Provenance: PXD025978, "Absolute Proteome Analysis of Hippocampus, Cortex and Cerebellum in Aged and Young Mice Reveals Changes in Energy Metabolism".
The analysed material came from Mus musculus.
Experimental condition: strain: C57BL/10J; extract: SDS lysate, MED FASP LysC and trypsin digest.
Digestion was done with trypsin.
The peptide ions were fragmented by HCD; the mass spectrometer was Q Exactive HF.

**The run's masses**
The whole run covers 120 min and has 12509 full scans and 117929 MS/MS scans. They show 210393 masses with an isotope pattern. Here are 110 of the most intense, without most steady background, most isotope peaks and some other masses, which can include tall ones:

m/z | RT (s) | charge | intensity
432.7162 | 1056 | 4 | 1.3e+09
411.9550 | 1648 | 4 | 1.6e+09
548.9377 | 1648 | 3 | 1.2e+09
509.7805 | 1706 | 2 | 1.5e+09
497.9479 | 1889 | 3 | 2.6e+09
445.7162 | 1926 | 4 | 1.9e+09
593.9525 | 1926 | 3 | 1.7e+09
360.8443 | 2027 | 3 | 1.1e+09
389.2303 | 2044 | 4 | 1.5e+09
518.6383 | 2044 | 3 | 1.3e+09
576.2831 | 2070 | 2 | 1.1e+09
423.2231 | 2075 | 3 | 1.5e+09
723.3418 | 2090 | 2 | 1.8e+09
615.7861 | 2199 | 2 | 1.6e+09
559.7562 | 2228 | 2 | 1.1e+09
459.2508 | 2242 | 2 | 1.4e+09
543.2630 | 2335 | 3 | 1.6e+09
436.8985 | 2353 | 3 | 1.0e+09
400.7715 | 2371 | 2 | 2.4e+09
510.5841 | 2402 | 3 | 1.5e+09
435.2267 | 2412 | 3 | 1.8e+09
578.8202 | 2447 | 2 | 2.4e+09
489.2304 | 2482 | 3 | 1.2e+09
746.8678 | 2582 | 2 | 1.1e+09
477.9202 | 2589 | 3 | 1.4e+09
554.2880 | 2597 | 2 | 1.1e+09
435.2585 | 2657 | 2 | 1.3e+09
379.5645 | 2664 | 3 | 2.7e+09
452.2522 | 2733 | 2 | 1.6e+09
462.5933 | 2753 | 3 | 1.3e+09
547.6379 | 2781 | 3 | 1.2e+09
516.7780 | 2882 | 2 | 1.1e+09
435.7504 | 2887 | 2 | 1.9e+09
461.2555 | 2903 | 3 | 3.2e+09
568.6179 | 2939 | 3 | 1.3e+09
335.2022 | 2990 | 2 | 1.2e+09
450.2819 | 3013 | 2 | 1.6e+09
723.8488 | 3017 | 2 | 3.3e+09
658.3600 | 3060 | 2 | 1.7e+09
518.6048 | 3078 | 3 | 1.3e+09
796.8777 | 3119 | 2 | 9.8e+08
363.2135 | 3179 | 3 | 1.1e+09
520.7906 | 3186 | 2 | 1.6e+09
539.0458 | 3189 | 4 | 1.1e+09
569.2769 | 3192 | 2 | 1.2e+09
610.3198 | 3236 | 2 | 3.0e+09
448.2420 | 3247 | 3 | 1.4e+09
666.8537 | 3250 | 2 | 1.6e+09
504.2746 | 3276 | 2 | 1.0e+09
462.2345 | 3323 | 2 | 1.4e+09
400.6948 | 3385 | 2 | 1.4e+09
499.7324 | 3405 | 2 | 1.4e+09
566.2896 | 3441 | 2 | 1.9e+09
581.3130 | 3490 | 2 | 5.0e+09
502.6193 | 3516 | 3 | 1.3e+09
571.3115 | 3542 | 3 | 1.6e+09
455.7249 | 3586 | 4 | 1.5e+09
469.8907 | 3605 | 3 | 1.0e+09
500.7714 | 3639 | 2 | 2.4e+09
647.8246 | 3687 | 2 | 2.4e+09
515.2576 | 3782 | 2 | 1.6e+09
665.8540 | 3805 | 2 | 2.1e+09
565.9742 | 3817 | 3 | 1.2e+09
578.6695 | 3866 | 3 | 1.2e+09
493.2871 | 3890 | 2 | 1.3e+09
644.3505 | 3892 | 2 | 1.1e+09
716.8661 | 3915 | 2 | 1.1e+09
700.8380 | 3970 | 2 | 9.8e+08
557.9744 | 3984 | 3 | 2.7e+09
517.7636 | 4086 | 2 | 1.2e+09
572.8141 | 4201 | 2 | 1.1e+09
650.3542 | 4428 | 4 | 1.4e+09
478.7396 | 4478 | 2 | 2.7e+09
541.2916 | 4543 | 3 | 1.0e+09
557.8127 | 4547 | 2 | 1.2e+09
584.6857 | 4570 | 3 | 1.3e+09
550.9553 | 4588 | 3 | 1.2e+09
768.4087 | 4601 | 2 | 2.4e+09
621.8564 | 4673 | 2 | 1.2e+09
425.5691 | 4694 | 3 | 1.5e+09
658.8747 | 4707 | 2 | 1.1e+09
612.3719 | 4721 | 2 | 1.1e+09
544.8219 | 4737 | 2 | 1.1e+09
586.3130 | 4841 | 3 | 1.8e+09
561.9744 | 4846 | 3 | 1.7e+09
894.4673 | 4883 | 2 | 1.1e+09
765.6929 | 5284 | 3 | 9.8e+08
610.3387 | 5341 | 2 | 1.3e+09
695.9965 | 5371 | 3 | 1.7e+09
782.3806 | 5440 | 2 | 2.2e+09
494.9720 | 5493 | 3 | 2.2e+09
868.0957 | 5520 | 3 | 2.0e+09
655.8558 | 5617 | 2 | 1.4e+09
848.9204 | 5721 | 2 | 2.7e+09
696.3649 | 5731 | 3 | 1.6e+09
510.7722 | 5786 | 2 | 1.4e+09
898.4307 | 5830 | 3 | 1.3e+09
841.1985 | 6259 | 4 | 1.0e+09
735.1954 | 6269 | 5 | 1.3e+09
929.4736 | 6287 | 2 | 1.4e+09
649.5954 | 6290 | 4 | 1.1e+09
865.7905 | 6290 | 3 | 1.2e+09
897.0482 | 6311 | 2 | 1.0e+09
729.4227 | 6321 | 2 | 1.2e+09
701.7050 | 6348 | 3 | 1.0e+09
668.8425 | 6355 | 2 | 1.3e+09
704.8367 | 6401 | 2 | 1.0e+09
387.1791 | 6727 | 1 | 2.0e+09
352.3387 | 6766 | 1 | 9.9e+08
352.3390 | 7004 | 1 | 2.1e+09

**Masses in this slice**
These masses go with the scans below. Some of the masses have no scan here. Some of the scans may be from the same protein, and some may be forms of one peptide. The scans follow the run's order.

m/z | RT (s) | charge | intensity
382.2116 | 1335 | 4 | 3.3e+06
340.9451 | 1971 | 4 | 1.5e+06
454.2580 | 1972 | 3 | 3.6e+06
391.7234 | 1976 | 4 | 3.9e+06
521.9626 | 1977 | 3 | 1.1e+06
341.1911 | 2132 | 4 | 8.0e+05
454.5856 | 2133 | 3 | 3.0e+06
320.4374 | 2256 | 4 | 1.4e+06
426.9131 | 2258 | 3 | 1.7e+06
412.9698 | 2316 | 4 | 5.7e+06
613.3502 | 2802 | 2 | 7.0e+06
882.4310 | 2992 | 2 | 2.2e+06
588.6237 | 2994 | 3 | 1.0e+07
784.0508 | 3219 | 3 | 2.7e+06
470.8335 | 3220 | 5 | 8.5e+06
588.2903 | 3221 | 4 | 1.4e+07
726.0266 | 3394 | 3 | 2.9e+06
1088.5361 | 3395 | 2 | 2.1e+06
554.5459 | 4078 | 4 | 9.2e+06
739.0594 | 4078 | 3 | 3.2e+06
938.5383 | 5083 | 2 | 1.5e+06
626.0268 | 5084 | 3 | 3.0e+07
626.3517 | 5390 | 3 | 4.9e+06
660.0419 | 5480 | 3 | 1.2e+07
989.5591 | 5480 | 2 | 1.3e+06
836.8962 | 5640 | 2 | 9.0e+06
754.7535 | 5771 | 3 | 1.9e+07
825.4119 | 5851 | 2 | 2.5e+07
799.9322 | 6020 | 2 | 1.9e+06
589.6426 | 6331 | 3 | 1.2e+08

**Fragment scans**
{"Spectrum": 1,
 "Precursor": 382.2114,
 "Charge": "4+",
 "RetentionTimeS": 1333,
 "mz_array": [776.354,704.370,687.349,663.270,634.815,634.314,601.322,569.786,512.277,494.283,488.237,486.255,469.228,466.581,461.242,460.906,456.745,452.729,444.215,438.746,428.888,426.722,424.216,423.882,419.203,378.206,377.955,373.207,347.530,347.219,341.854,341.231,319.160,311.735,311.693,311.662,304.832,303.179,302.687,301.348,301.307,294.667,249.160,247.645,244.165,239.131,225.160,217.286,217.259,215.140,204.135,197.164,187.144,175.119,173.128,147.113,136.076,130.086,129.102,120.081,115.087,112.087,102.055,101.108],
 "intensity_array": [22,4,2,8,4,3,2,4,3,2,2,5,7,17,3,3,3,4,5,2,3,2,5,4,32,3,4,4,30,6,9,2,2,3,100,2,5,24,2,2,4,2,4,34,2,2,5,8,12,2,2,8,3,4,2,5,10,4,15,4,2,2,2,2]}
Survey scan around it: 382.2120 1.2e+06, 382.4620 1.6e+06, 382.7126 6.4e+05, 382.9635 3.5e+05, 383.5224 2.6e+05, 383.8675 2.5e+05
Leading candidate: unknown

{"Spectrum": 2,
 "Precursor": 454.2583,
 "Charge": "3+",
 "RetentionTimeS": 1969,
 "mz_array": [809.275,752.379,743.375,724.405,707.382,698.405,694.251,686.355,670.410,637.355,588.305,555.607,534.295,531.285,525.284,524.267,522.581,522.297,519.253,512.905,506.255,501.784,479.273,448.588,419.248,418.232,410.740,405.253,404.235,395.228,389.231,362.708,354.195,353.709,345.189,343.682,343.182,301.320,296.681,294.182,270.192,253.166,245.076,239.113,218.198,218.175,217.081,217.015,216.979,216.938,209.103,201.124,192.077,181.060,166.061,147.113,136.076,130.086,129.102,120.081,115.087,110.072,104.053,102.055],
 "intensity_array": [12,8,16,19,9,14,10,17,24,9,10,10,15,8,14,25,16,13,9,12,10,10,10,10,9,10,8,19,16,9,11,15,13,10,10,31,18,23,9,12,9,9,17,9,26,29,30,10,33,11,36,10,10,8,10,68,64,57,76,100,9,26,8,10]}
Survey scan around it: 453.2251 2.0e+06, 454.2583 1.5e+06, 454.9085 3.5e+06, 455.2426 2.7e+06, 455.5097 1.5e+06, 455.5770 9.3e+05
Leading candidate: IRKPNDIETFK
How sure: high
Annotated peaks:
- 102.055: E immonium
- 120.081: F immonium
- 129.102: y1-H2O
- 130.086: y1-NH3
- 147.113: y1
- 253.166: b2-NH3
- 270.192: b2
- 294.182: y2
- 296.681: b5-NH3(2+)
- 353.709: b6-H2O(2+)
- 354.195: b6-NH3(2+)
- 362.708: b6(2+)
- 395.228: y3
- 410.740: b7-NH3(2+)
- 419.248: b7(2+)
- 448.588: p-NH3(3+)
- 506.255: y4-H2O
- 524.267: y4
- 525.284: b9-H2O(2+)
- 534.295: b9(2+)
- 637.355: y5
- 707.382: b6-NH3
- 724.405: b6
- 752.379: y6

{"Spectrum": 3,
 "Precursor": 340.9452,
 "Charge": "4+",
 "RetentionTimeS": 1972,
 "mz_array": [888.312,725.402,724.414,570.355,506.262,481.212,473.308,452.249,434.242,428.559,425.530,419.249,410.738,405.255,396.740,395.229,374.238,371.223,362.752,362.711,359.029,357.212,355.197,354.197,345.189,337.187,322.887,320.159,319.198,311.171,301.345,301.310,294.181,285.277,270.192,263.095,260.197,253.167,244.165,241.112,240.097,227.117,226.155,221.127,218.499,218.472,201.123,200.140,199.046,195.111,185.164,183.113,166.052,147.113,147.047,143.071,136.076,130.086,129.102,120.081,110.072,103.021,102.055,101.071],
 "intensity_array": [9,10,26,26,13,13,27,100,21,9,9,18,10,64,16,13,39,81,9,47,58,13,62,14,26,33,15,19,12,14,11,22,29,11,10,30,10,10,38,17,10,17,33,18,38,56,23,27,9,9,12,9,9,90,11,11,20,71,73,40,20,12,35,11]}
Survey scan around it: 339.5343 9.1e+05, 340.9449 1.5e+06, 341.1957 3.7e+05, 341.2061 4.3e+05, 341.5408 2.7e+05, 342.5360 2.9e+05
Same neutral mass as scan 2, at another charge and at about the same time. Shared peaks include that scan's b2, b6, b6(2+), b7(2+), y1, y2 and y3.
Leading candidate: IRKPNDIETFK
How sure: high
Annotated peaks:
- 102.055: E immonium
- 120.081: F immonium
- 129.102: y1-H2O
- 130.086: y1-NH3
- 147.113: y1
- 253.167: b2-NH3
- 270.192: b2
- 294.181: y2
- 354.197: b6-NH3(2+)
- 362.711: b6(2+)
- 395.229: y3
- 410.738: b7-NH3(2+)
- 419.249: b7(2+)
- 506.262: y4-H2O
- 724.414: b6

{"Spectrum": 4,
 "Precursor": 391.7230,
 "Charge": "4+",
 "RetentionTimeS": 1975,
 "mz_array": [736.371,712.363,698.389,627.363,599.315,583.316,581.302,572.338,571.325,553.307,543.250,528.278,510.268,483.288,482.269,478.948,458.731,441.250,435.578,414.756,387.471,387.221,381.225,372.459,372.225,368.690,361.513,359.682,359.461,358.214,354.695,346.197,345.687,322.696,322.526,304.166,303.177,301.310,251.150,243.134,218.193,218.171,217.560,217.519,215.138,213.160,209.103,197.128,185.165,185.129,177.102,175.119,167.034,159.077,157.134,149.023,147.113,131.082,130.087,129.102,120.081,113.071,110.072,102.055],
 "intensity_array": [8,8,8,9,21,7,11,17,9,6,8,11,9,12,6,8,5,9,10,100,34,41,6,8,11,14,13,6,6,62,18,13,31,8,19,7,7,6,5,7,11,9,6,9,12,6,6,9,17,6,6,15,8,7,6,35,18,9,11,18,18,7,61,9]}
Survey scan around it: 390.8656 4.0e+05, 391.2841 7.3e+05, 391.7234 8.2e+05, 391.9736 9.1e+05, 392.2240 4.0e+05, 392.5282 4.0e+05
Leading candidate: EIREAHLAALRER
How sure: high
Annotated peaks:
- 102.055: a1
- 110.072: H immonium
- 157.134: internal-LA-CO
- 175.119: y1
- 185.129: internal-LA
- 209.103: internal-AH
- 215.138: a2
- 243.134: b2
- 251.150: internal-HL
- 322.526: y8(3+)
- 322.696: y5(2+)
- 358.214: y6(2+)
- 359.461: y12(4+)
- 359.682: b6-H2O(2+)
- 368.690: b6(2+)
- 381.225: b3-H2O
- 387.221: p-H2O(4+)
- 387.471: p-NH3(4+)
- 414.756: y7(2+)
- 441.250: y11(3+)
- 478.948: y12(3+)
- 483.288: y8(2+)
- 510.268: b4-H2O
- 528.278: b4
- 581.302: b5-H2O
- 599.315: b5
- 627.363: y5-NH3
- 698.389: y6-NH3
- 736.371: b6

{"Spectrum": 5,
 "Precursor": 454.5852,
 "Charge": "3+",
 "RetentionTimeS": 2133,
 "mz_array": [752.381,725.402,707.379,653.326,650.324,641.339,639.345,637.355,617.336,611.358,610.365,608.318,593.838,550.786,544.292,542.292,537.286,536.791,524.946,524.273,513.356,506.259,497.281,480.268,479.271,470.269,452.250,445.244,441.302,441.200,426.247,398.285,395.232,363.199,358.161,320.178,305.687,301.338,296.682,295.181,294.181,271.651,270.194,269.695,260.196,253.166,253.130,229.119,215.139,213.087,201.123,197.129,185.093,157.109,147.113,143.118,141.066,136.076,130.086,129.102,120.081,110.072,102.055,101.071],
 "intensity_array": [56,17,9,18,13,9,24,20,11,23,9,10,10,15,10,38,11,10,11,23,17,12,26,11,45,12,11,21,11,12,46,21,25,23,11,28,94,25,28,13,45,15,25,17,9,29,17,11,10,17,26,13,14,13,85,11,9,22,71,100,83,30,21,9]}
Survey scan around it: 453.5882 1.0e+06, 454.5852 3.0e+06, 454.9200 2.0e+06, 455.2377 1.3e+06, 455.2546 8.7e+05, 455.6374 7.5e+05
Relative to scan 2, the neutral mass is about 0.98 Da heavier. Recurring here: that scan's b2, y1, y2, y3, y4, y5 and y6. Moved by the same mass, divided by the ion's charge: that scan's b6 to 725.402, b6(2+) to 363.199.
Leading candidate: IRKPN[Deamidated]DIETFK
How sure: high
Annotated peaks:
- 102.055: E immonium
- 120.081: F immonium
- 129.102: y1-H2O
- 130.086: y1-NH3
- 147.113: y1
- 185.093: internal-PN[Deamidated]-CO
- 201.123: internal-DI-CO
- 213.087: internal-PN[Deamidated]
- 229.119: internal-DI
- 253.166: b2-NH3
- 270.194: b2
- 294.181: y2
- 296.682: b5-H2O(2+)
- 305.687: b5(2+)
- 358.161: internal-DIE
- 363.199: b6(2+)
- 395.232: y3
- 398.285: b3
- 441.200: internal-PN[Deamidated]DI
- 497.281: internal-RKPN[Deamidated]
- 506.259: y4-H2O
- 524.273: y4
- 608.318: b10(2+)
- 610.365: b5
- 637.355: y5
- 707.379: b6-H2O
- 725.402: b6
- 752.381: y6

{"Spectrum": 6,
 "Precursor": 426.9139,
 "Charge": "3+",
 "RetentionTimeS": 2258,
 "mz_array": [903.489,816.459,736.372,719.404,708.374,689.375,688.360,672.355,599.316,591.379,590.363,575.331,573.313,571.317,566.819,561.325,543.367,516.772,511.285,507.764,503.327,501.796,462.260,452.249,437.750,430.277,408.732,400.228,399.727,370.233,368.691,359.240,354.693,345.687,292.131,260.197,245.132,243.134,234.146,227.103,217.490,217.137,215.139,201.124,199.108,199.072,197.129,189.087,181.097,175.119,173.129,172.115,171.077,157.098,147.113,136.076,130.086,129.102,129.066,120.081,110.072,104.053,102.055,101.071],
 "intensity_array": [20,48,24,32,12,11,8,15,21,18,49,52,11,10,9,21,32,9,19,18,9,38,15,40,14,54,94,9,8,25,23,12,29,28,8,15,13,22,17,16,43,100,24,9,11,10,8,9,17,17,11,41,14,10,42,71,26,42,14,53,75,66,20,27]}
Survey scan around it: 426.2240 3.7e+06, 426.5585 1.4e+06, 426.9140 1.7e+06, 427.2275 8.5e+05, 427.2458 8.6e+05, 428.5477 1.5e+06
Relative to scan 4, the neutral mass is about 285.14 Da lighter. The peaks in common include scan 4's b2, b5, b6, b6(2+) and y1.
Leading candidate: EIREAHLAALR
How sure: high
Annotated peaks:
- 102.055: a1
- 110.072: H immonium
- 175.119: y1
- 215.139: a2
- 243.134: b2
- 359.240: y3
- 368.691: b6(2+)
- 430.277: y4
- 543.367: y5
- 571.317: a5
- 599.316: b5
- 708.374: a6
- 736.372: b6

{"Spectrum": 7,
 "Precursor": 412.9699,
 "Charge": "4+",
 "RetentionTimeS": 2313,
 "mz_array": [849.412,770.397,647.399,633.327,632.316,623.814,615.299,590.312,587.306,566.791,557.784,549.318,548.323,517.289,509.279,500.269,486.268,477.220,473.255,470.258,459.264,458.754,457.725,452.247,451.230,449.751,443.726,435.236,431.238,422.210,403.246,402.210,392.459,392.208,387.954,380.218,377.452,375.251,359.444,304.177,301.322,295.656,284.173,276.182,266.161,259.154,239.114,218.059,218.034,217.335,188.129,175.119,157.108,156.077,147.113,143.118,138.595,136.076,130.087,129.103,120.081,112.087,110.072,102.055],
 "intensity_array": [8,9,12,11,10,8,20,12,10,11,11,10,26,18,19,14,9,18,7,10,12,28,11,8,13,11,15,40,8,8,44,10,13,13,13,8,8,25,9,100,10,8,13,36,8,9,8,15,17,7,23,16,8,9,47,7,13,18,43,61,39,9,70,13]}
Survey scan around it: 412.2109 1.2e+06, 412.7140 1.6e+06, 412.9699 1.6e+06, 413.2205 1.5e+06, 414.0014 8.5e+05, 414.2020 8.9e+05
Leading candidate: RFVNDTLRSEFHK
How sure: high
Annotated peaks:
- 102.055: E immonium
- 110.072: H immonium
- 112.087: R-NH3 immonium
- 120.081: F immonium
- 129.103: y1-H2O
- 130.087: y1-NH3
- 147.113: y1
- 266.161: y2-H2O
- 276.182: a2
- 284.173: y2
- 304.177: b2
- 375.251: a3
- 402.210: y6(2+)
- 403.246: b3
- 431.238: y3
- 449.751: y7-H2O(2+)
- 458.754: y7(2+)
- 486.268: internal-DTLR
- 509.279: y8(2+)
- 517.289: b4
- 557.784: y9-H2O(2+)
- 566.791: y9(2+)
- 623.814: y10(2+)
- 632.316: b5

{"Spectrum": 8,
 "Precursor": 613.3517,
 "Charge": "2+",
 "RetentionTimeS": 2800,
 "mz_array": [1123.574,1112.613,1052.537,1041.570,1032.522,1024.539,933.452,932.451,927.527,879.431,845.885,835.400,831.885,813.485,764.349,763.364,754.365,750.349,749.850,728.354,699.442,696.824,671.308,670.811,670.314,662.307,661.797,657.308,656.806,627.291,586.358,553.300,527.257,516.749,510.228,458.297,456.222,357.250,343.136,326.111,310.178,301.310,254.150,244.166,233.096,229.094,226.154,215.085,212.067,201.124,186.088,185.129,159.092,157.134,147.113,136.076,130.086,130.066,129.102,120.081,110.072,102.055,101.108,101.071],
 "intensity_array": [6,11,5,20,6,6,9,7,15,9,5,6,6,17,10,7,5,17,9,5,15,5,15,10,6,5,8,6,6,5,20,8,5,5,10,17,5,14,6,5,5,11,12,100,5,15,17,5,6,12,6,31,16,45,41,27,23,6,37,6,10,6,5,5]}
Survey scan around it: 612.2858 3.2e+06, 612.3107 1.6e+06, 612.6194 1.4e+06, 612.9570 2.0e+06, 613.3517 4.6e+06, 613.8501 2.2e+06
Leading candidate: LANNNLQTLPK
How sure: fairly high
Annotated peaks:
- 101.071: Q immonium
- 101.108: K immonium
- 129.102: y1-H2O
- 130.086: y1-NH3
- 147.113: y1
- 157.134: a2
- 185.129: b2
- 186.088: internal-AN
- 226.154: y2-H2O
- 229.094: internal-NN
- 244.166: y2
- 343.136: internal-NNN
- 357.250: y3
- 456.222: internal-NNNL
- 458.297: y4
- 510.228: b5-NH3
- 527.257: b5
- 586.358: y5
- 699.442: y6
- 813.485: y7
- 927.527: y8
- 1024.539: y9-NH3
- 1041.570: y9
- 1112.613: y10

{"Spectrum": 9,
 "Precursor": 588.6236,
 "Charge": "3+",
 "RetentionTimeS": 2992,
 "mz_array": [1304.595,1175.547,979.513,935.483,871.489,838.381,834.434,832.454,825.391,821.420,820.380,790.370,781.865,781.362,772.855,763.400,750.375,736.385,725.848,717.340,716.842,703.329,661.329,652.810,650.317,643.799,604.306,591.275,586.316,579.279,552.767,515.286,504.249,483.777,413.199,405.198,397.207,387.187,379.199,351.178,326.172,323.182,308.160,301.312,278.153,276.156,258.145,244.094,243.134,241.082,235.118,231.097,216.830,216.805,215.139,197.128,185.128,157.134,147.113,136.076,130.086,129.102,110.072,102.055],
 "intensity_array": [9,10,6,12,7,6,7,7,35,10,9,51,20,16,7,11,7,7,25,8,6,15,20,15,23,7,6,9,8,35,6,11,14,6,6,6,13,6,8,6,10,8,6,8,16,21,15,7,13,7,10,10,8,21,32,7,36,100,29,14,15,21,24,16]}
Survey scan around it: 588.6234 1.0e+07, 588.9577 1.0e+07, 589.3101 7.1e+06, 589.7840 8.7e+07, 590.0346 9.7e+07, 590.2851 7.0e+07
Leading candidate: ALEENNNFSRLAEEK
How sure: high
Annotated peaks:
- 102.055: E immonium
- 129.102: y1-H2O
- 130.086: y1-NH3
- 147.113: y1
- 157.134: a2
- 185.128: b2
- 244.094: internal-EN
- 258.145: y2-H2O
- 276.156: y2
- 387.187: y3-H2O
- 405.198: y3
- 604.306: y10(2+)
- 652.810: y11-NH3(2+)
- 661.329: y11(2+)
- 716.842: y12-H2O(2+)
- 717.340: y12-NH3(2+)
- 725.848: y12(2+)
- 781.362: y13-H2O(2+)
- 781.865: y13-NH3(2+)
- 790.370: y13(2+)
- 832.454: y7
- 979.513: y8
- 1175.547: b10
Likely interfering peptide: EITALAPSTM[Oxidation]K/2 at m/z 589.31, with b2 243.134, y5 579.279, y6 650.317, y7 763.400, y8 834.434, y9 935.483

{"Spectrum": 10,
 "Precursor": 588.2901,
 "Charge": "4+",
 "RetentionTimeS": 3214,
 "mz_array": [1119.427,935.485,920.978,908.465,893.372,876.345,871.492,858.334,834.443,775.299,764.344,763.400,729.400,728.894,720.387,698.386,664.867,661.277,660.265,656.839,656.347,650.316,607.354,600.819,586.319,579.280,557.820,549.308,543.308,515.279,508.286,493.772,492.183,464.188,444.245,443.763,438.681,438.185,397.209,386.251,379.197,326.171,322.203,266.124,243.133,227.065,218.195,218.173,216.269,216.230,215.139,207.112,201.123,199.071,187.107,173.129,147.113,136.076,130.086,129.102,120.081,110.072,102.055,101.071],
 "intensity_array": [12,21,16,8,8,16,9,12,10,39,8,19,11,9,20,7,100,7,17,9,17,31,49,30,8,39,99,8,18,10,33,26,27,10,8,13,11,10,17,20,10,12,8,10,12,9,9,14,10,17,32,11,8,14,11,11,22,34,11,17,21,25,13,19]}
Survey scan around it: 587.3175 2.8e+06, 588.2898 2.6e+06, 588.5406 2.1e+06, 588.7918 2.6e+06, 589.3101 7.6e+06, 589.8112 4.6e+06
Leading candidate: EDGAHPADTQDVVEDALRQRK
How sure: fairly high
Annotated peaks:
- 101.071: Q immonium
- 102.055: a1
- 110.072: H immonium
- 129.102: y1-H2O
- 130.086: y1-NH3
- 147.113: y1
- 227.065: b2-H2O
- 266.124: internal-GAH
- 386.251: y6(2+)
- 438.681: b9-H2O(2+)
- 443.763: y7(2+)
- 492.183: b5-H2O
- 508.286: y8(2+)
- 549.308: y9-NH3(2+)
- 557.820: y9(2+)
- 607.354: y10(2+)
- 656.347: y11-NH3(2+)
- 664.867: y11(2+)
- 720.387: y12-NH3(2+)
- 728.894: y12(2+)
- 729.400: y12(2+) M+1
- 775.299: b8-H2O
- 876.345: b9-H2O
- 920.978: y16(2+)
- 1119.427: b11-H2O

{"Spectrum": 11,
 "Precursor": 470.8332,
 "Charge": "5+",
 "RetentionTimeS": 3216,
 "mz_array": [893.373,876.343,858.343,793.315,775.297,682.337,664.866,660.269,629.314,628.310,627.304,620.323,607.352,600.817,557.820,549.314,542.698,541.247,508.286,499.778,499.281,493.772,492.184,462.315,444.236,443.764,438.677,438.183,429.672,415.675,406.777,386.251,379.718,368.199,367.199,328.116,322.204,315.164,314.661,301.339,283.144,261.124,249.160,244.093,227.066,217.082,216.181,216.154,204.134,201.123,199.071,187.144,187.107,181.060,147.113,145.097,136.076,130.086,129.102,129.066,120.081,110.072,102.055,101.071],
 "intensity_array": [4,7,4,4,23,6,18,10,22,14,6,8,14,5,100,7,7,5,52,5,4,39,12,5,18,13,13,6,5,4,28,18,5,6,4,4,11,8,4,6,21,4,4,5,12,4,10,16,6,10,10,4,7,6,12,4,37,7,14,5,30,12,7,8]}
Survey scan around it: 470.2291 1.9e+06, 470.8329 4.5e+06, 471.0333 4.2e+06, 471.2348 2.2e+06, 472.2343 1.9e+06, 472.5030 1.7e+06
Same neutral mass as scan 10, in a different charge state and at about the same time. Recurring here: scan 10's y1, y6(2+), y7(2+), y8(2+), y9(2+), y10(2+) and y11(2+).
Leading candidate: EDGAHPADTQDVVEDALRQRK
How sure: fairly high
Annotated peaks:
- 101.071: Q immonium
- 102.055: a1
- 110.072: H immonium
- 129.066: internal-GA
- 129.102: y1-H2O
- 130.086: y1-NH3
- 147.113: y1
- 217.082: a2
- 227.066: b2-H2O
- 244.093: internal-QD
- 386.251: y6(2+)
- 438.677: b9-H2O(2+)
- 443.764: y7(2+)
- 492.184: b5-H2O
- 499.281: y8-H2O(2+)
- 499.778: y8-NH3(2+)
- 508.286: y8(2+)
- 557.820: y9(2+)
- 607.352: y10(2+)
- 660.269: b7-H2O
- 664.866: y11(2+)
- 775.297: b8-H2O
- 793.315: b8
- 876.343: b9-H2O

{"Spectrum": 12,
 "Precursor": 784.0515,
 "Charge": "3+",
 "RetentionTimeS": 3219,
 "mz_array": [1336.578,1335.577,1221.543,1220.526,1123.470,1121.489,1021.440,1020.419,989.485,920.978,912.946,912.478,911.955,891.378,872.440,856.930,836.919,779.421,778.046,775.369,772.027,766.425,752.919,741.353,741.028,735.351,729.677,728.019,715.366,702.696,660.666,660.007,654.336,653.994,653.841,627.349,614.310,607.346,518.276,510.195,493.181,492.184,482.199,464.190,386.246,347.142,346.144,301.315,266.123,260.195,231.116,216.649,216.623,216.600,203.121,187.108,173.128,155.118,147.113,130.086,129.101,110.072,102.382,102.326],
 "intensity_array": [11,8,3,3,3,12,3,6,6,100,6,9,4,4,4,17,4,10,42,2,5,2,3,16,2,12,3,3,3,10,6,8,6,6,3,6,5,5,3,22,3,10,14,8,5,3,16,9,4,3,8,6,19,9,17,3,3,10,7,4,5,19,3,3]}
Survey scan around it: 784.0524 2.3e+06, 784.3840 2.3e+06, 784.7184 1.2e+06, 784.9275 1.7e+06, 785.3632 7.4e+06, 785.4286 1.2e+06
The same neutral mass as scan 10, in a different charge state and at about the same time. Shared peaks include that scan's y1, y6(2+), y10(2+) and y16(2+).
Leading candidate: EDGAHPADTQDVVEDALRQRK
How sure: fairly high
Annotated peaks:
- 110.072: H immonium
- 129.101: y1-H2O
- 130.086: y1-NH3
- 147.113: y1
- 266.123: internal-GAH
- 386.246: y6(2+)
- 482.199: a5
- 492.184: b5-H2O
- 510.195: b5
- 607.346: y10(2+)
- 702.696: y19(3+)
- 778.046: p-H2O(3+)
- 779.421: y13(2+)
- 836.919: y14(2+)
- 872.440: y15(2+)
- 912.478: y16-NH3(2+)
- 920.978: y16(2+)
- 1335.577: b13
- 1336.578: b13 M+1

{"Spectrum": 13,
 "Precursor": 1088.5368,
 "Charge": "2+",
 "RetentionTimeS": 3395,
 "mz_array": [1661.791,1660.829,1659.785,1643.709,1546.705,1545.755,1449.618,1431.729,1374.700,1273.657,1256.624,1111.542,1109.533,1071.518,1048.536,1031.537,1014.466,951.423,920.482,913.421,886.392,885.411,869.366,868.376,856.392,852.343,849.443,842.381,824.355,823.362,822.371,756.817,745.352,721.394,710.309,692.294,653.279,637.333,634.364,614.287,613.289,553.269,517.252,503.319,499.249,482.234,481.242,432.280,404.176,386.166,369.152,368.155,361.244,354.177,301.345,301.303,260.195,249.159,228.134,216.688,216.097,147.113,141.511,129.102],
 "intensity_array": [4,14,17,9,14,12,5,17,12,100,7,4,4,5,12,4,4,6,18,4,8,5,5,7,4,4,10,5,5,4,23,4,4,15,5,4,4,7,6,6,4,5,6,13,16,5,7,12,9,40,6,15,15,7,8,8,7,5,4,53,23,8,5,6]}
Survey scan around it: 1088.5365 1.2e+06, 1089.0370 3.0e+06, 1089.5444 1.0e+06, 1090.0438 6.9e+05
Leading candidate: NTSTINNGTPQQAQSMAATIK
How sure: high
Annotated peaks:
- 129.102: y1-H2O
- 147.113: y1
- 216.097: b2
- 228.134: internal-IN
- 260.195: y2
- 354.177: internal-PQQ
- 361.244: y3
- 386.166: b4-H2O
- 404.176: b4
- 432.280: y4
- 499.249: b5-H2O
- 503.319: y5
- 517.252: b5
- 553.269: internal-PQQAQ
- 613.289: b6-H2O
- 614.287: b6-NH3
- 634.364: y6
- 637.333: y12(2+)
- 721.394: y7
- 745.352: b7
- 849.443: y8
- 885.411: b9-H2O
- 886.392: b9-NH3
- 920.482: y9
- 1031.537: y10-NH3
- 1048.536: y10
- 1256.624: y12-NH3
- 1273.657: y12
- 1374.700: y13
- 1431.729: y14
- 1545.755: y15
- 1659.785: y16

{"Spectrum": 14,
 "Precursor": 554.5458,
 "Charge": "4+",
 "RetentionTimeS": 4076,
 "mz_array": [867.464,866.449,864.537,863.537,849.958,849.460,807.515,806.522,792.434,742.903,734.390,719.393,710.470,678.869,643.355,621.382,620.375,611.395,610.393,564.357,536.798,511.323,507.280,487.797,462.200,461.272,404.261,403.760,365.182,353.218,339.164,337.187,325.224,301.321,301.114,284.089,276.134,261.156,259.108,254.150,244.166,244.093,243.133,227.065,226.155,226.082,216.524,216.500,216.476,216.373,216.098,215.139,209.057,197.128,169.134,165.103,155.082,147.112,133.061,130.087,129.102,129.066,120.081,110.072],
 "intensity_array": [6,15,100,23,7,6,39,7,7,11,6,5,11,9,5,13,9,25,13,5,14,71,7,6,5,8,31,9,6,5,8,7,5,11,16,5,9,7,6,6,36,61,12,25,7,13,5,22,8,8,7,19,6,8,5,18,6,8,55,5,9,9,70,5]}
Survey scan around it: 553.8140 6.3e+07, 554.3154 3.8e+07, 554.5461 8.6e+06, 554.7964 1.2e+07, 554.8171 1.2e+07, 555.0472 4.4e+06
Leading candidate: FQELNVQAPRSFTHVSINK
How sure: high
Annotated peaks:
- 110.072: H immonium
- 120.081: F immonium
- 129.102: y1-H2O
- 130.087: y1-NH3
- 147.112: y1
- 259.108: b2-NH3
- 261.156: y2
- 276.134: b2
- 461.272: y4
- 643.355: y11(2+)
- 678.869: y12(2+)
- 734.390: y13-NH3(2+)
- 742.903: y13(2+)
- 792.434: y14(2+)
- 849.460: y15(2+)
- 849.958: y15(2+) M+1
Likely interfering peptide: DQGPVVPGLPK/2 at m/z 553.81, with b2 244.093, y2 244.166, b3 301.114, y5 511.323, y6 610.393, y9 863.537

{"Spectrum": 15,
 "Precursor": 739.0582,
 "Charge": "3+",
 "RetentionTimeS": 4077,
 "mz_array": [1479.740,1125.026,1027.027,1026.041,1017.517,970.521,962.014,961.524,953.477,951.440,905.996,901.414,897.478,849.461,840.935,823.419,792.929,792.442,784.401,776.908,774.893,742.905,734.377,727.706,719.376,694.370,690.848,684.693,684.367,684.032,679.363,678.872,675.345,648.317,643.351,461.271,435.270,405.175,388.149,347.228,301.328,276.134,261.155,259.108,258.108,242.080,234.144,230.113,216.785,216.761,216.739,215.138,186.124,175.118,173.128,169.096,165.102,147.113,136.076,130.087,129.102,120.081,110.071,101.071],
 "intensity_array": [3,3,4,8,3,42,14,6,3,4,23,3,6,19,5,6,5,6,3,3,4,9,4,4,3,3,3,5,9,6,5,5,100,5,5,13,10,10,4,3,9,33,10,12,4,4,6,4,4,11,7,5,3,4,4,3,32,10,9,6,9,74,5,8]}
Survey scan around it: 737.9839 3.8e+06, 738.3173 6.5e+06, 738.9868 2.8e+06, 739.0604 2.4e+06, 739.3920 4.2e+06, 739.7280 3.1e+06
Same neutral mass as scan 14, at another charge and at about the same time. Recurring here: that scan's y1, y2, y4, y11(2+), y12(2+), y13(2+), y14(2+) and y15(2+).
Leading candidate: FQELNVQAPRSFTHVSINK
How sure: high
Annotated peaks:
- 101.071: Q immonium
- 110.071: H immonium
- 120.081: F immonium
- 129.102: y1-H2O
- 130.087: y1-NH3
- 147.113: y1
- 169.096: internal-AP
- 230.113: internal-QE-CO
- 258.108: internal-QE
- 259.108: b2-NH3
- 261.155: y2
- 276.134: b2
- 388.149: b3-NH3
- 405.175: b3
- 461.271: y4
- 643.351: y11(2+)
- 678.872: y12(2+)
- 734.377: y13-NH3(2+)
- 742.905: y13(2+)
- 792.442: y14(2+)
- 840.935: y15-NH3(2+)
- 849.461: y15(2+)
- 897.478: y16-NH3(2+)
- 905.996: y16(2+)
- 961.524: y17-H2O(2+)
- 962.014: y17-NH3(2+)
- 970.521: y17(2+)

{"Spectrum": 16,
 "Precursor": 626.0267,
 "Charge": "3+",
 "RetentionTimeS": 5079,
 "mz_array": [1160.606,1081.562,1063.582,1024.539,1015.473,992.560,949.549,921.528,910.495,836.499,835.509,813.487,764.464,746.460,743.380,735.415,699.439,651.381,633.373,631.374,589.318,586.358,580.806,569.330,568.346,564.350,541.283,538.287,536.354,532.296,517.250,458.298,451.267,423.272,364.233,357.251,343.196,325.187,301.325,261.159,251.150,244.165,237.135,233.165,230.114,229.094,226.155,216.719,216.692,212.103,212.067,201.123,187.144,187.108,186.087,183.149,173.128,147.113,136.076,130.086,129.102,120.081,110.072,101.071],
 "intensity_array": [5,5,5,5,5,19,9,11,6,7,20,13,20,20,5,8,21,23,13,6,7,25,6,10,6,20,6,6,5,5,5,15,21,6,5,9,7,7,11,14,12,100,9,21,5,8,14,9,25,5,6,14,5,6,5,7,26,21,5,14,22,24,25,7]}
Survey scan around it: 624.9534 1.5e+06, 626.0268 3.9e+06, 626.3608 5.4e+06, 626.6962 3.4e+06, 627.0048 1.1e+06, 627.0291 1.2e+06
Relative to scan 8, the neutral mass is about 650.37 Da heavier. The peaks in common include that scan's y1, y2, y3, y4, y5, y6 and y7. Shifted by that mass: that scan's b2 to 835.509 (b8 here).
Leading candidate: SLIHLSLANNNLQTLPK
How sure: high
Annotated peaks:
- 101.071: Q immonium
- 110.072: H immonium
- 129.102: y1-H2O
- 130.086: y1-NH3
- 147.113: y1
- 173.128: a2
- 186.087: internal-AN
- 201.123: b2
- 212.103: internal-QT-H2O
- 226.155: y2-H2O
- 229.094: internal-NN
- 230.114: internal-QT
- 244.165: y2
- 251.150: internal-IH
- 325.187: internal-LQT-H2O
- 343.196: internal-LQT
- 357.251: y3
- 364.233: internal-LIH
- 423.272: a4
- 451.267: b4
- 458.298: y4
- 532.296: b10(2+)
- 536.354: a5
- 564.350: b5
- 568.346: y5-H2O
- 569.330: y5-NH3
- 580.806: b11-NH3(2+)
- 586.358: y5
- 589.318: b11(2+)
- 633.373: b6-H2O
- 651.381: b6
- 699.439: y6
- 746.460: b7-H2O
- 764.464: b7
- 813.487: y7
- 835.509: b8
- 910.495: y8-NH3
- 949.549: b9
- 1024.539: y9-NH3
- 1063.582: b10
- 1160.606: b11-NH3

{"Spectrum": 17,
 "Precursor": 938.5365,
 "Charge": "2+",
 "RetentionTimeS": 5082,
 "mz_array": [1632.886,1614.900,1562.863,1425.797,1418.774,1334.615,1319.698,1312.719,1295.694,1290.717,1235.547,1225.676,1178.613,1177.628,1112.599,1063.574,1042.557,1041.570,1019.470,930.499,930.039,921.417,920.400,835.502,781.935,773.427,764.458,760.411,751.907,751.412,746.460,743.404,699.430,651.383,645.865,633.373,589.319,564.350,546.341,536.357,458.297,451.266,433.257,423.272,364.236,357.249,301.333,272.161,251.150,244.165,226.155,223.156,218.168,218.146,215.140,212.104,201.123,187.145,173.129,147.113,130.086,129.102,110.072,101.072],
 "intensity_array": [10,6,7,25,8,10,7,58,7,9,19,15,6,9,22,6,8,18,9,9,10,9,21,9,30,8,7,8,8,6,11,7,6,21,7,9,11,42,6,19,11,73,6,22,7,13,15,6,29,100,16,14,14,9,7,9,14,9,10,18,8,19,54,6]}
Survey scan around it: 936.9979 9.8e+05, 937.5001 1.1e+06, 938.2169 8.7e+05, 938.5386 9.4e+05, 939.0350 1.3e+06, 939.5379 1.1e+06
Same neutral mass as scan 16, at another charge and at about the same time. Recurring here: scan 16's b6, b7, b8, b11(2+), y1, y2, y3 and y4.
Leading candidate: SLIHLSLANNNLQTLPK
How sure: high
Annotated peaks:
- 101.072: Q immonium
- 110.072: H immonium
- 129.102: y1-H2O
- 130.086: y1-NH3
- 147.113: y1
- 173.129: a2
- 187.145: internal-TL-CO
- 201.123: b2
- 215.140: internal-TL
- 223.156: internal-IH-CO
- 226.155: y2-H2O
- 244.165: y2
- 251.150: internal-IH
- 272.161: internal-SLA
- 357.249: y3
- 364.236: internal-LIH
- 423.272: a4
- 433.257: b4-H2O
- 451.266: b4
- 458.297: y4
- 536.357: a5
- 546.341: b5-H2O
- 564.350: b5
- 589.319: b11(2+)
- 633.373: b6-H2O
- 645.865: b12(2+)
- 651.383: b6
- 746.460: b7-H2O
- 751.412: b14-H2O(2+)
- 751.907: b14-NH3(2+)
- 760.411: b14(2+)
- 764.458: b7
- 773.427: y14-NH3(2+)
- 781.935: y14(2+)
- 835.502: b8
- 1041.570: y9
- 1112.599: y10
- 1177.628: b11
- 1225.676: y11
- 1290.717: b12
- 1295.694: y12-NH3
- 1312.719: y12
- 1418.774: b13
- 1425.797: y13
- 1562.863: y14
- 1614.900: b15-H2O
- 1632.886: b15

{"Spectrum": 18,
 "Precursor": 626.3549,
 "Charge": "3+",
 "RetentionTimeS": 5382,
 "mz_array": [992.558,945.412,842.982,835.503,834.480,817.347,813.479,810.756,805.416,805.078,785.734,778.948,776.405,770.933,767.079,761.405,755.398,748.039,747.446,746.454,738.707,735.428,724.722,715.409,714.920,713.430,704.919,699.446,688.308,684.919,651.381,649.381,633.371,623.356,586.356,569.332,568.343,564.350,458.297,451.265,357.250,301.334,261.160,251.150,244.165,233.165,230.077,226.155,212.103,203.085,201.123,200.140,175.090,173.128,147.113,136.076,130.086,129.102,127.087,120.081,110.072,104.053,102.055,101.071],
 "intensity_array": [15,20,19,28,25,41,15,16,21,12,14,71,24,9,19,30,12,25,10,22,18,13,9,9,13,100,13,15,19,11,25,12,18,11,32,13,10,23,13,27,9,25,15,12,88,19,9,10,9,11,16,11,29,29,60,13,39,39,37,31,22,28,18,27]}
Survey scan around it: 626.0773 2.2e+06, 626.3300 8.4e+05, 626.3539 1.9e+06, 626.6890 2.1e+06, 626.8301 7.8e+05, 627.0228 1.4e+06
Compared with scan 17, the neutral mass is about 0.98 Da heavier. Shared peaks include that scan's b4, b5, b6, b8, y1, y2, y3 and y4.
Leading candidate: SLIHLSLANN[Deamidated]NLQTLPK
How sure: low
Runners-up: SLIHLSLAN[Deamidated]NNLQTLPK [very low]
Annotated peaks, taking the likeliest candidate:
- 101.071: Q immonium
- 110.072: H immonium
- 129.102: y1-H2O
- 130.086: y1-NH3
- 147.113: y1
- 173.128: a2
- 201.123: b2
- 226.155: y2-H2O
- 244.165: y2
- 357.250: y3
- 451.265: b4
- 458.297: y4
- 564.350: b5
- 568.343: y5-H2O
- 569.332: y5-NH3
- 586.356: y5
- 633.371: b6-H2O
- 651.381: b6
- 699.446: y6
- 746.454: b7-H2O
- 813.479: y7
- 835.503: b8

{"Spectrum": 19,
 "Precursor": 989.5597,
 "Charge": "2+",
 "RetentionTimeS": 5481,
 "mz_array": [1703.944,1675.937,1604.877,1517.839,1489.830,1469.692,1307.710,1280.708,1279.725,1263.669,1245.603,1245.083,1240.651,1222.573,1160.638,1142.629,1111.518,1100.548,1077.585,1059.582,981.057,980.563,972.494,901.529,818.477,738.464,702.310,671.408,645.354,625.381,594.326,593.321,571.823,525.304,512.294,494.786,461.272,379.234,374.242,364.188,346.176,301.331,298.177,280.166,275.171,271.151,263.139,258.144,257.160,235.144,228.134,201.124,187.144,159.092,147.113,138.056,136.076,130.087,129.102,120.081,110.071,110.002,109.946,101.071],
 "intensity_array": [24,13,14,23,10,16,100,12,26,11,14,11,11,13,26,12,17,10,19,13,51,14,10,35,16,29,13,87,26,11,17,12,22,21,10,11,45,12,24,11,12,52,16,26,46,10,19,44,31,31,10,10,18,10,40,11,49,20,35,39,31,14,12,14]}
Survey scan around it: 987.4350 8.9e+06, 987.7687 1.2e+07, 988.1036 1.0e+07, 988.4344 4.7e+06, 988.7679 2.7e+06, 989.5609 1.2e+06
Leading candidate: NRQILLYSATFPLSVQK
How sure: high
Annotated peaks:
- 101.071: Q immonium
- 120.081: F immonium
- 129.102: y1-H2O
- 130.087: y1-NH3
- 136.076: Y immonium
- 147.113: y1
- 201.124: internal-LS
- 228.134: internal-VQ
- 257.160: y2-H2O
- 258.144: y2-NH3
- 271.151: b2
- 275.171: y2
- 280.166: internal-PLS-H2O
- 298.177: internal-PLS
- 346.176: internal-TFP
- 364.188: internal-LYS
- 374.242: y3
- 461.272: y4
- 494.786: b8(2+)
- 512.294: b4
- 525.304: internal-PLSVQ
- 571.823: b10-H2O(2+)
- 625.381: b5
- 645.354: b11-H2O(2+)
- 671.408: y6
- 738.464: b6
- 818.477: y7
- 901.529: b7
- 980.563: p-H2O(2+)
- 981.057: p-NH3(2+)
- 1059.582: b9
- 1077.585: y10
- 1142.629: b10-H2O
- 1160.638: b10
- 1240.651: y11
- 1307.710: b11
- 1517.839: b13
- 1604.877: b14
- 1703.944: b15

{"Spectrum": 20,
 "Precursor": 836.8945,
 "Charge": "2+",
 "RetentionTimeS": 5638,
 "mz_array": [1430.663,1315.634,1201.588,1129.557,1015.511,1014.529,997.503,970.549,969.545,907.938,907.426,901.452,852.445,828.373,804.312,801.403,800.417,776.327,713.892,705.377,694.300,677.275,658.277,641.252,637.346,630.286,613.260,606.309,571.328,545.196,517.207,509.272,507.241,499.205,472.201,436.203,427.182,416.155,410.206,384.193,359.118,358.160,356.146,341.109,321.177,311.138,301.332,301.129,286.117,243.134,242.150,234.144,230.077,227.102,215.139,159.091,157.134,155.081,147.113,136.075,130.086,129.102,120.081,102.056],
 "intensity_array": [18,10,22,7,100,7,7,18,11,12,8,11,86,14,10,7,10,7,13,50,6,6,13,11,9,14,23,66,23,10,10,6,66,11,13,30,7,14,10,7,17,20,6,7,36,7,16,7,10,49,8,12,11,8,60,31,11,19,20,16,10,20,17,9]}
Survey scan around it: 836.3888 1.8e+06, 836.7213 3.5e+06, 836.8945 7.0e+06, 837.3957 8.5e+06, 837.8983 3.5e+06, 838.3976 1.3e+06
Leading candidate: IEDNWYFVVADSSK
How sure: high
Annotated peaks:
- 102.056: E immonium
- 120.081: F immonium
- 129.102: y1-H2O
- 130.086: y1-NH3
- 136.075: Y immonium
- 147.113: y1
- 159.091: W immonium
- 215.139: a2
- 230.077: internal-DN
- 234.144: y2
- 243.134: b2
- 301.129: internal-NW
- 311.138: internal-YF
- 321.177: y3
- 341.109: internal-EDN-H2O
- 358.160: b3
- 359.118: internal-EDN
- 410.206: internal-YFV
- 416.155: internal-DNW
- 436.203: y4
- 472.201: b4
- 507.241: y5
- 509.272: internal-YFVV
- 545.196: internal-EDNW
- 606.309: y6
- 630.286: a5
- 641.252: b5-NH3
- 658.277: b5
- 705.377: y7
- 804.312: b6-NH3
- 852.445: y8
- 997.503: y9-H2O
- 1015.511: y9
- 1201.588: y10
- 1315.634: y11
- 1430.663: y12

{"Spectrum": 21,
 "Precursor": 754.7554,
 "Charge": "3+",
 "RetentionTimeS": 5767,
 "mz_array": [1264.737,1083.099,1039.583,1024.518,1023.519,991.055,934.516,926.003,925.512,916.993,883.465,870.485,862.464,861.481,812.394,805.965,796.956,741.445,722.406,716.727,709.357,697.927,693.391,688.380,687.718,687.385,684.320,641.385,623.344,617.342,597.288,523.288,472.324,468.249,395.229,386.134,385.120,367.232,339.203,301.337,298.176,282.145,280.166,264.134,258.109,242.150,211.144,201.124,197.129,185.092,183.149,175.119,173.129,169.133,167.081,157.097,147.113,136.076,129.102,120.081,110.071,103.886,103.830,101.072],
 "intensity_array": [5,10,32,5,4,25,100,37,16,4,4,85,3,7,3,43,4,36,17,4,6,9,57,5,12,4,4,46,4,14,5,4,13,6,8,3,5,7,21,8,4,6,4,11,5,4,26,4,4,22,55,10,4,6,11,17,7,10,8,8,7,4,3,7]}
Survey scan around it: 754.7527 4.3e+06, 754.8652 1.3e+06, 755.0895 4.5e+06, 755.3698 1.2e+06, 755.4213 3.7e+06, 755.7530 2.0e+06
Leading candidate: PSPIQEESIPIALSGRDILAR
How sure: high
Annotated peaks:
- 101.072: Q immonium
- 157.097: a2
- 167.081: b2-H2O
- 173.129: internal-SI-CO
- 175.119: y1
- 183.149: internal-PI-CO
- 185.092: b2
- 201.124: internal-SI
- 211.144: internal-PI
- 242.150: internal-IQ
- 258.109: internal-QE
- 264.134: b3-H2O
- 280.166: internal-SPI-H2O
- 282.145: b3
- 298.176: internal-SPI
- 339.203: internal-PIQ
- 367.232: a4
- 395.229: b4
- 472.324: y4
- 523.288: b5
- 597.288: internal-PIQEE
- 641.385: y12(2+)
- 684.320: internal-PIQEES
- 693.391: y19(3+)
- 697.927: y13(2+)
- 722.406: y20(3+)
- 741.445: y14(2+)
- 796.956: y15-H2O(2+)
- 805.965: y15(2+)
- 861.481: y16-H2O(2+)
- 870.485: y16(2+)
- 925.512: y17-H2O(2+)
- 926.003: y17-NH3(2+)
- 934.516: y17(2+)
- 991.055: y18(2+)
- 1039.583: y19(2+)
- 1083.099: y20(2+)
- 1264.737: y12-NH3

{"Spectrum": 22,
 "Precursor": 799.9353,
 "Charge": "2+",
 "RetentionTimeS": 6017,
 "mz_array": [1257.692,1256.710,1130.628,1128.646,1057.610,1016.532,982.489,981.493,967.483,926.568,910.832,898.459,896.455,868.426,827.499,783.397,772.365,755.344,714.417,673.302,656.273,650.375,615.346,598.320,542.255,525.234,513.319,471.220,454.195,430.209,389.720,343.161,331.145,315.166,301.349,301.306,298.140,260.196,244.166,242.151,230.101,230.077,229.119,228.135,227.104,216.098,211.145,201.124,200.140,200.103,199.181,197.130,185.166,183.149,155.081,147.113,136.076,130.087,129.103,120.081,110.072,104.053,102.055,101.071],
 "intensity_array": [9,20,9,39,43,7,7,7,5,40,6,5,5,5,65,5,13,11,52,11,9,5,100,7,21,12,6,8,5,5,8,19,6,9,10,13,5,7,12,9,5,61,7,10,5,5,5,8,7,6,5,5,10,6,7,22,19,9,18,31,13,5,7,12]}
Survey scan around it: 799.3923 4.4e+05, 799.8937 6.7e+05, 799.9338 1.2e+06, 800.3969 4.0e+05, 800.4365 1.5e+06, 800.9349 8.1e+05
Leading candidate: DNIQAMVIVPTREL
How sure: high
Annotated peaks:
- 101.071: Q immonium
- 102.055: E immonium
- 104.053: M immonium
- 197.130: internal-VP
- 200.103: internal-QA
- 200.140: internal-NI-CO
- 228.135: internal-NI
- 230.077: b2
- 242.151: internal-IQ
- 315.166: a3
- 331.145: internal-QAM
- 343.161: b3
- 430.209: internal-QAMV
- 454.195: b4-NH3
- 471.220: b4
- 525.234: b5-NH3
- 542.255: b5
- 598.320: y5-NH3
- 615.346: y5
- 656.273: b6-NH3
- 673.302: b6
- 714.417: y6
- 755.344: b7-NH3
- 772.365: b7
- 827.499: y7
- 868.426: b8-NH3
- 926.568: y8
- 1057.610: y9
- 1128.646: y10
- 1256.710: y11

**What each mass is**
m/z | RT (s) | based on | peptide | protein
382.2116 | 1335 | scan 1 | unknown | -
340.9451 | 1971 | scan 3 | IRKPNDIETFK | Lgi1
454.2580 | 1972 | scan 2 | IRKPNDIETFK | Lgi1
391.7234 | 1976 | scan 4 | EIREAHLAALRER | Stmn3
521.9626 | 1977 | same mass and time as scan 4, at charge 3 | EIREAHLAALRER | Stmn3
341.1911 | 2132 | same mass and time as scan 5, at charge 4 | IRKPN[Deamidated]DIETFK | Lgi1
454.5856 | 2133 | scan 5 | IRKPN[Deamidated]DIETFK | Lgi1
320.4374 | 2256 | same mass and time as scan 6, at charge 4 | EIREAHLAALR | Stmn3
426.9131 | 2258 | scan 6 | EIREAHLAALR | Stmn3
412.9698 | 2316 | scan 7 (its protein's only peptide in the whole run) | RFVNDTLRSEFHK | Cwc15 (rests on one peptide)
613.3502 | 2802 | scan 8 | LANNNLQTLPK | Lgi1
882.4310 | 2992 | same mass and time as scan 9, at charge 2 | ALEENNNFSRLAEEK | Stmn3
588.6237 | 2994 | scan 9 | ALEENNNFSRLAEEK | Stmn3
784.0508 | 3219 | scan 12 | EDGAHPADTQDVVEDALRQRK | Tmx4
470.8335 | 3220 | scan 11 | EDGAHPADTQDVVEDALRQRK | Tmx4
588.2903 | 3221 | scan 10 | EDGAHPADTQDVVEDALRQRK | Tmx4
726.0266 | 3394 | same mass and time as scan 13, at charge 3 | NTSTINNGTPQQAQSMAATIK | Ddx6
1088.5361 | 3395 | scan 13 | NTSTINNGTPQQAQSMAATIK | Ddx6
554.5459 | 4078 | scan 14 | FQELNVQAPRSFTHVSINK | Lgi1
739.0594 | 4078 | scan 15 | FQELNVQAPRSFTHVSINK | Lgi1
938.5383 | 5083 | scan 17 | SLIHLSLANNNLQTLPK | Lgi1
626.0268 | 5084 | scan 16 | SLIHLSLANNNLQTLPK | Lgi1
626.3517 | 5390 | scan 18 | SLIHLSLANN[Deamidated]NLQTLPK (site uncertain) | Lgi1
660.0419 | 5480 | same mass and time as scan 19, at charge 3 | NRQILLYSATFPLSVQK | Ddx6
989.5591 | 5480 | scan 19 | NRQILLYSATFPLSVQK | Ddx6
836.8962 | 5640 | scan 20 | IEDNWYFVVADSSK | Lgi1
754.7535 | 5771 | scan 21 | PSPIQEESIPIALSGRDILAR | Ddx6
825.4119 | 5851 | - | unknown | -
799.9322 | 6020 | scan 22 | DNIQAMVIVPTREL | Ddx6
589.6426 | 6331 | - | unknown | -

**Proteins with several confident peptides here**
- Scans 2, 3, 5, 8, 14, 15, 16, 17, 18 and 20: 5 peptides of Leucine-rich glioma-inactivated protein 1 (Lgi1, Q9JIA1). These scans cover residues 140-156, 329-353 and 514-532 of its 557 residues.
- Scans 4, 6 and 9: 3 peptides of Stathmin-3 (Stmn3, O70166). These scans cover residues 121-135 and 145-157 of its 180 residues.
- Scans 13, 19, 21 and 22: 4 peptides of Probable ATP-dependent RNA helicase DDX6 (Ddx6, P54823). These scans cover residues 47-67, 119-139, 163-176 and 270-286 of its 483 residues.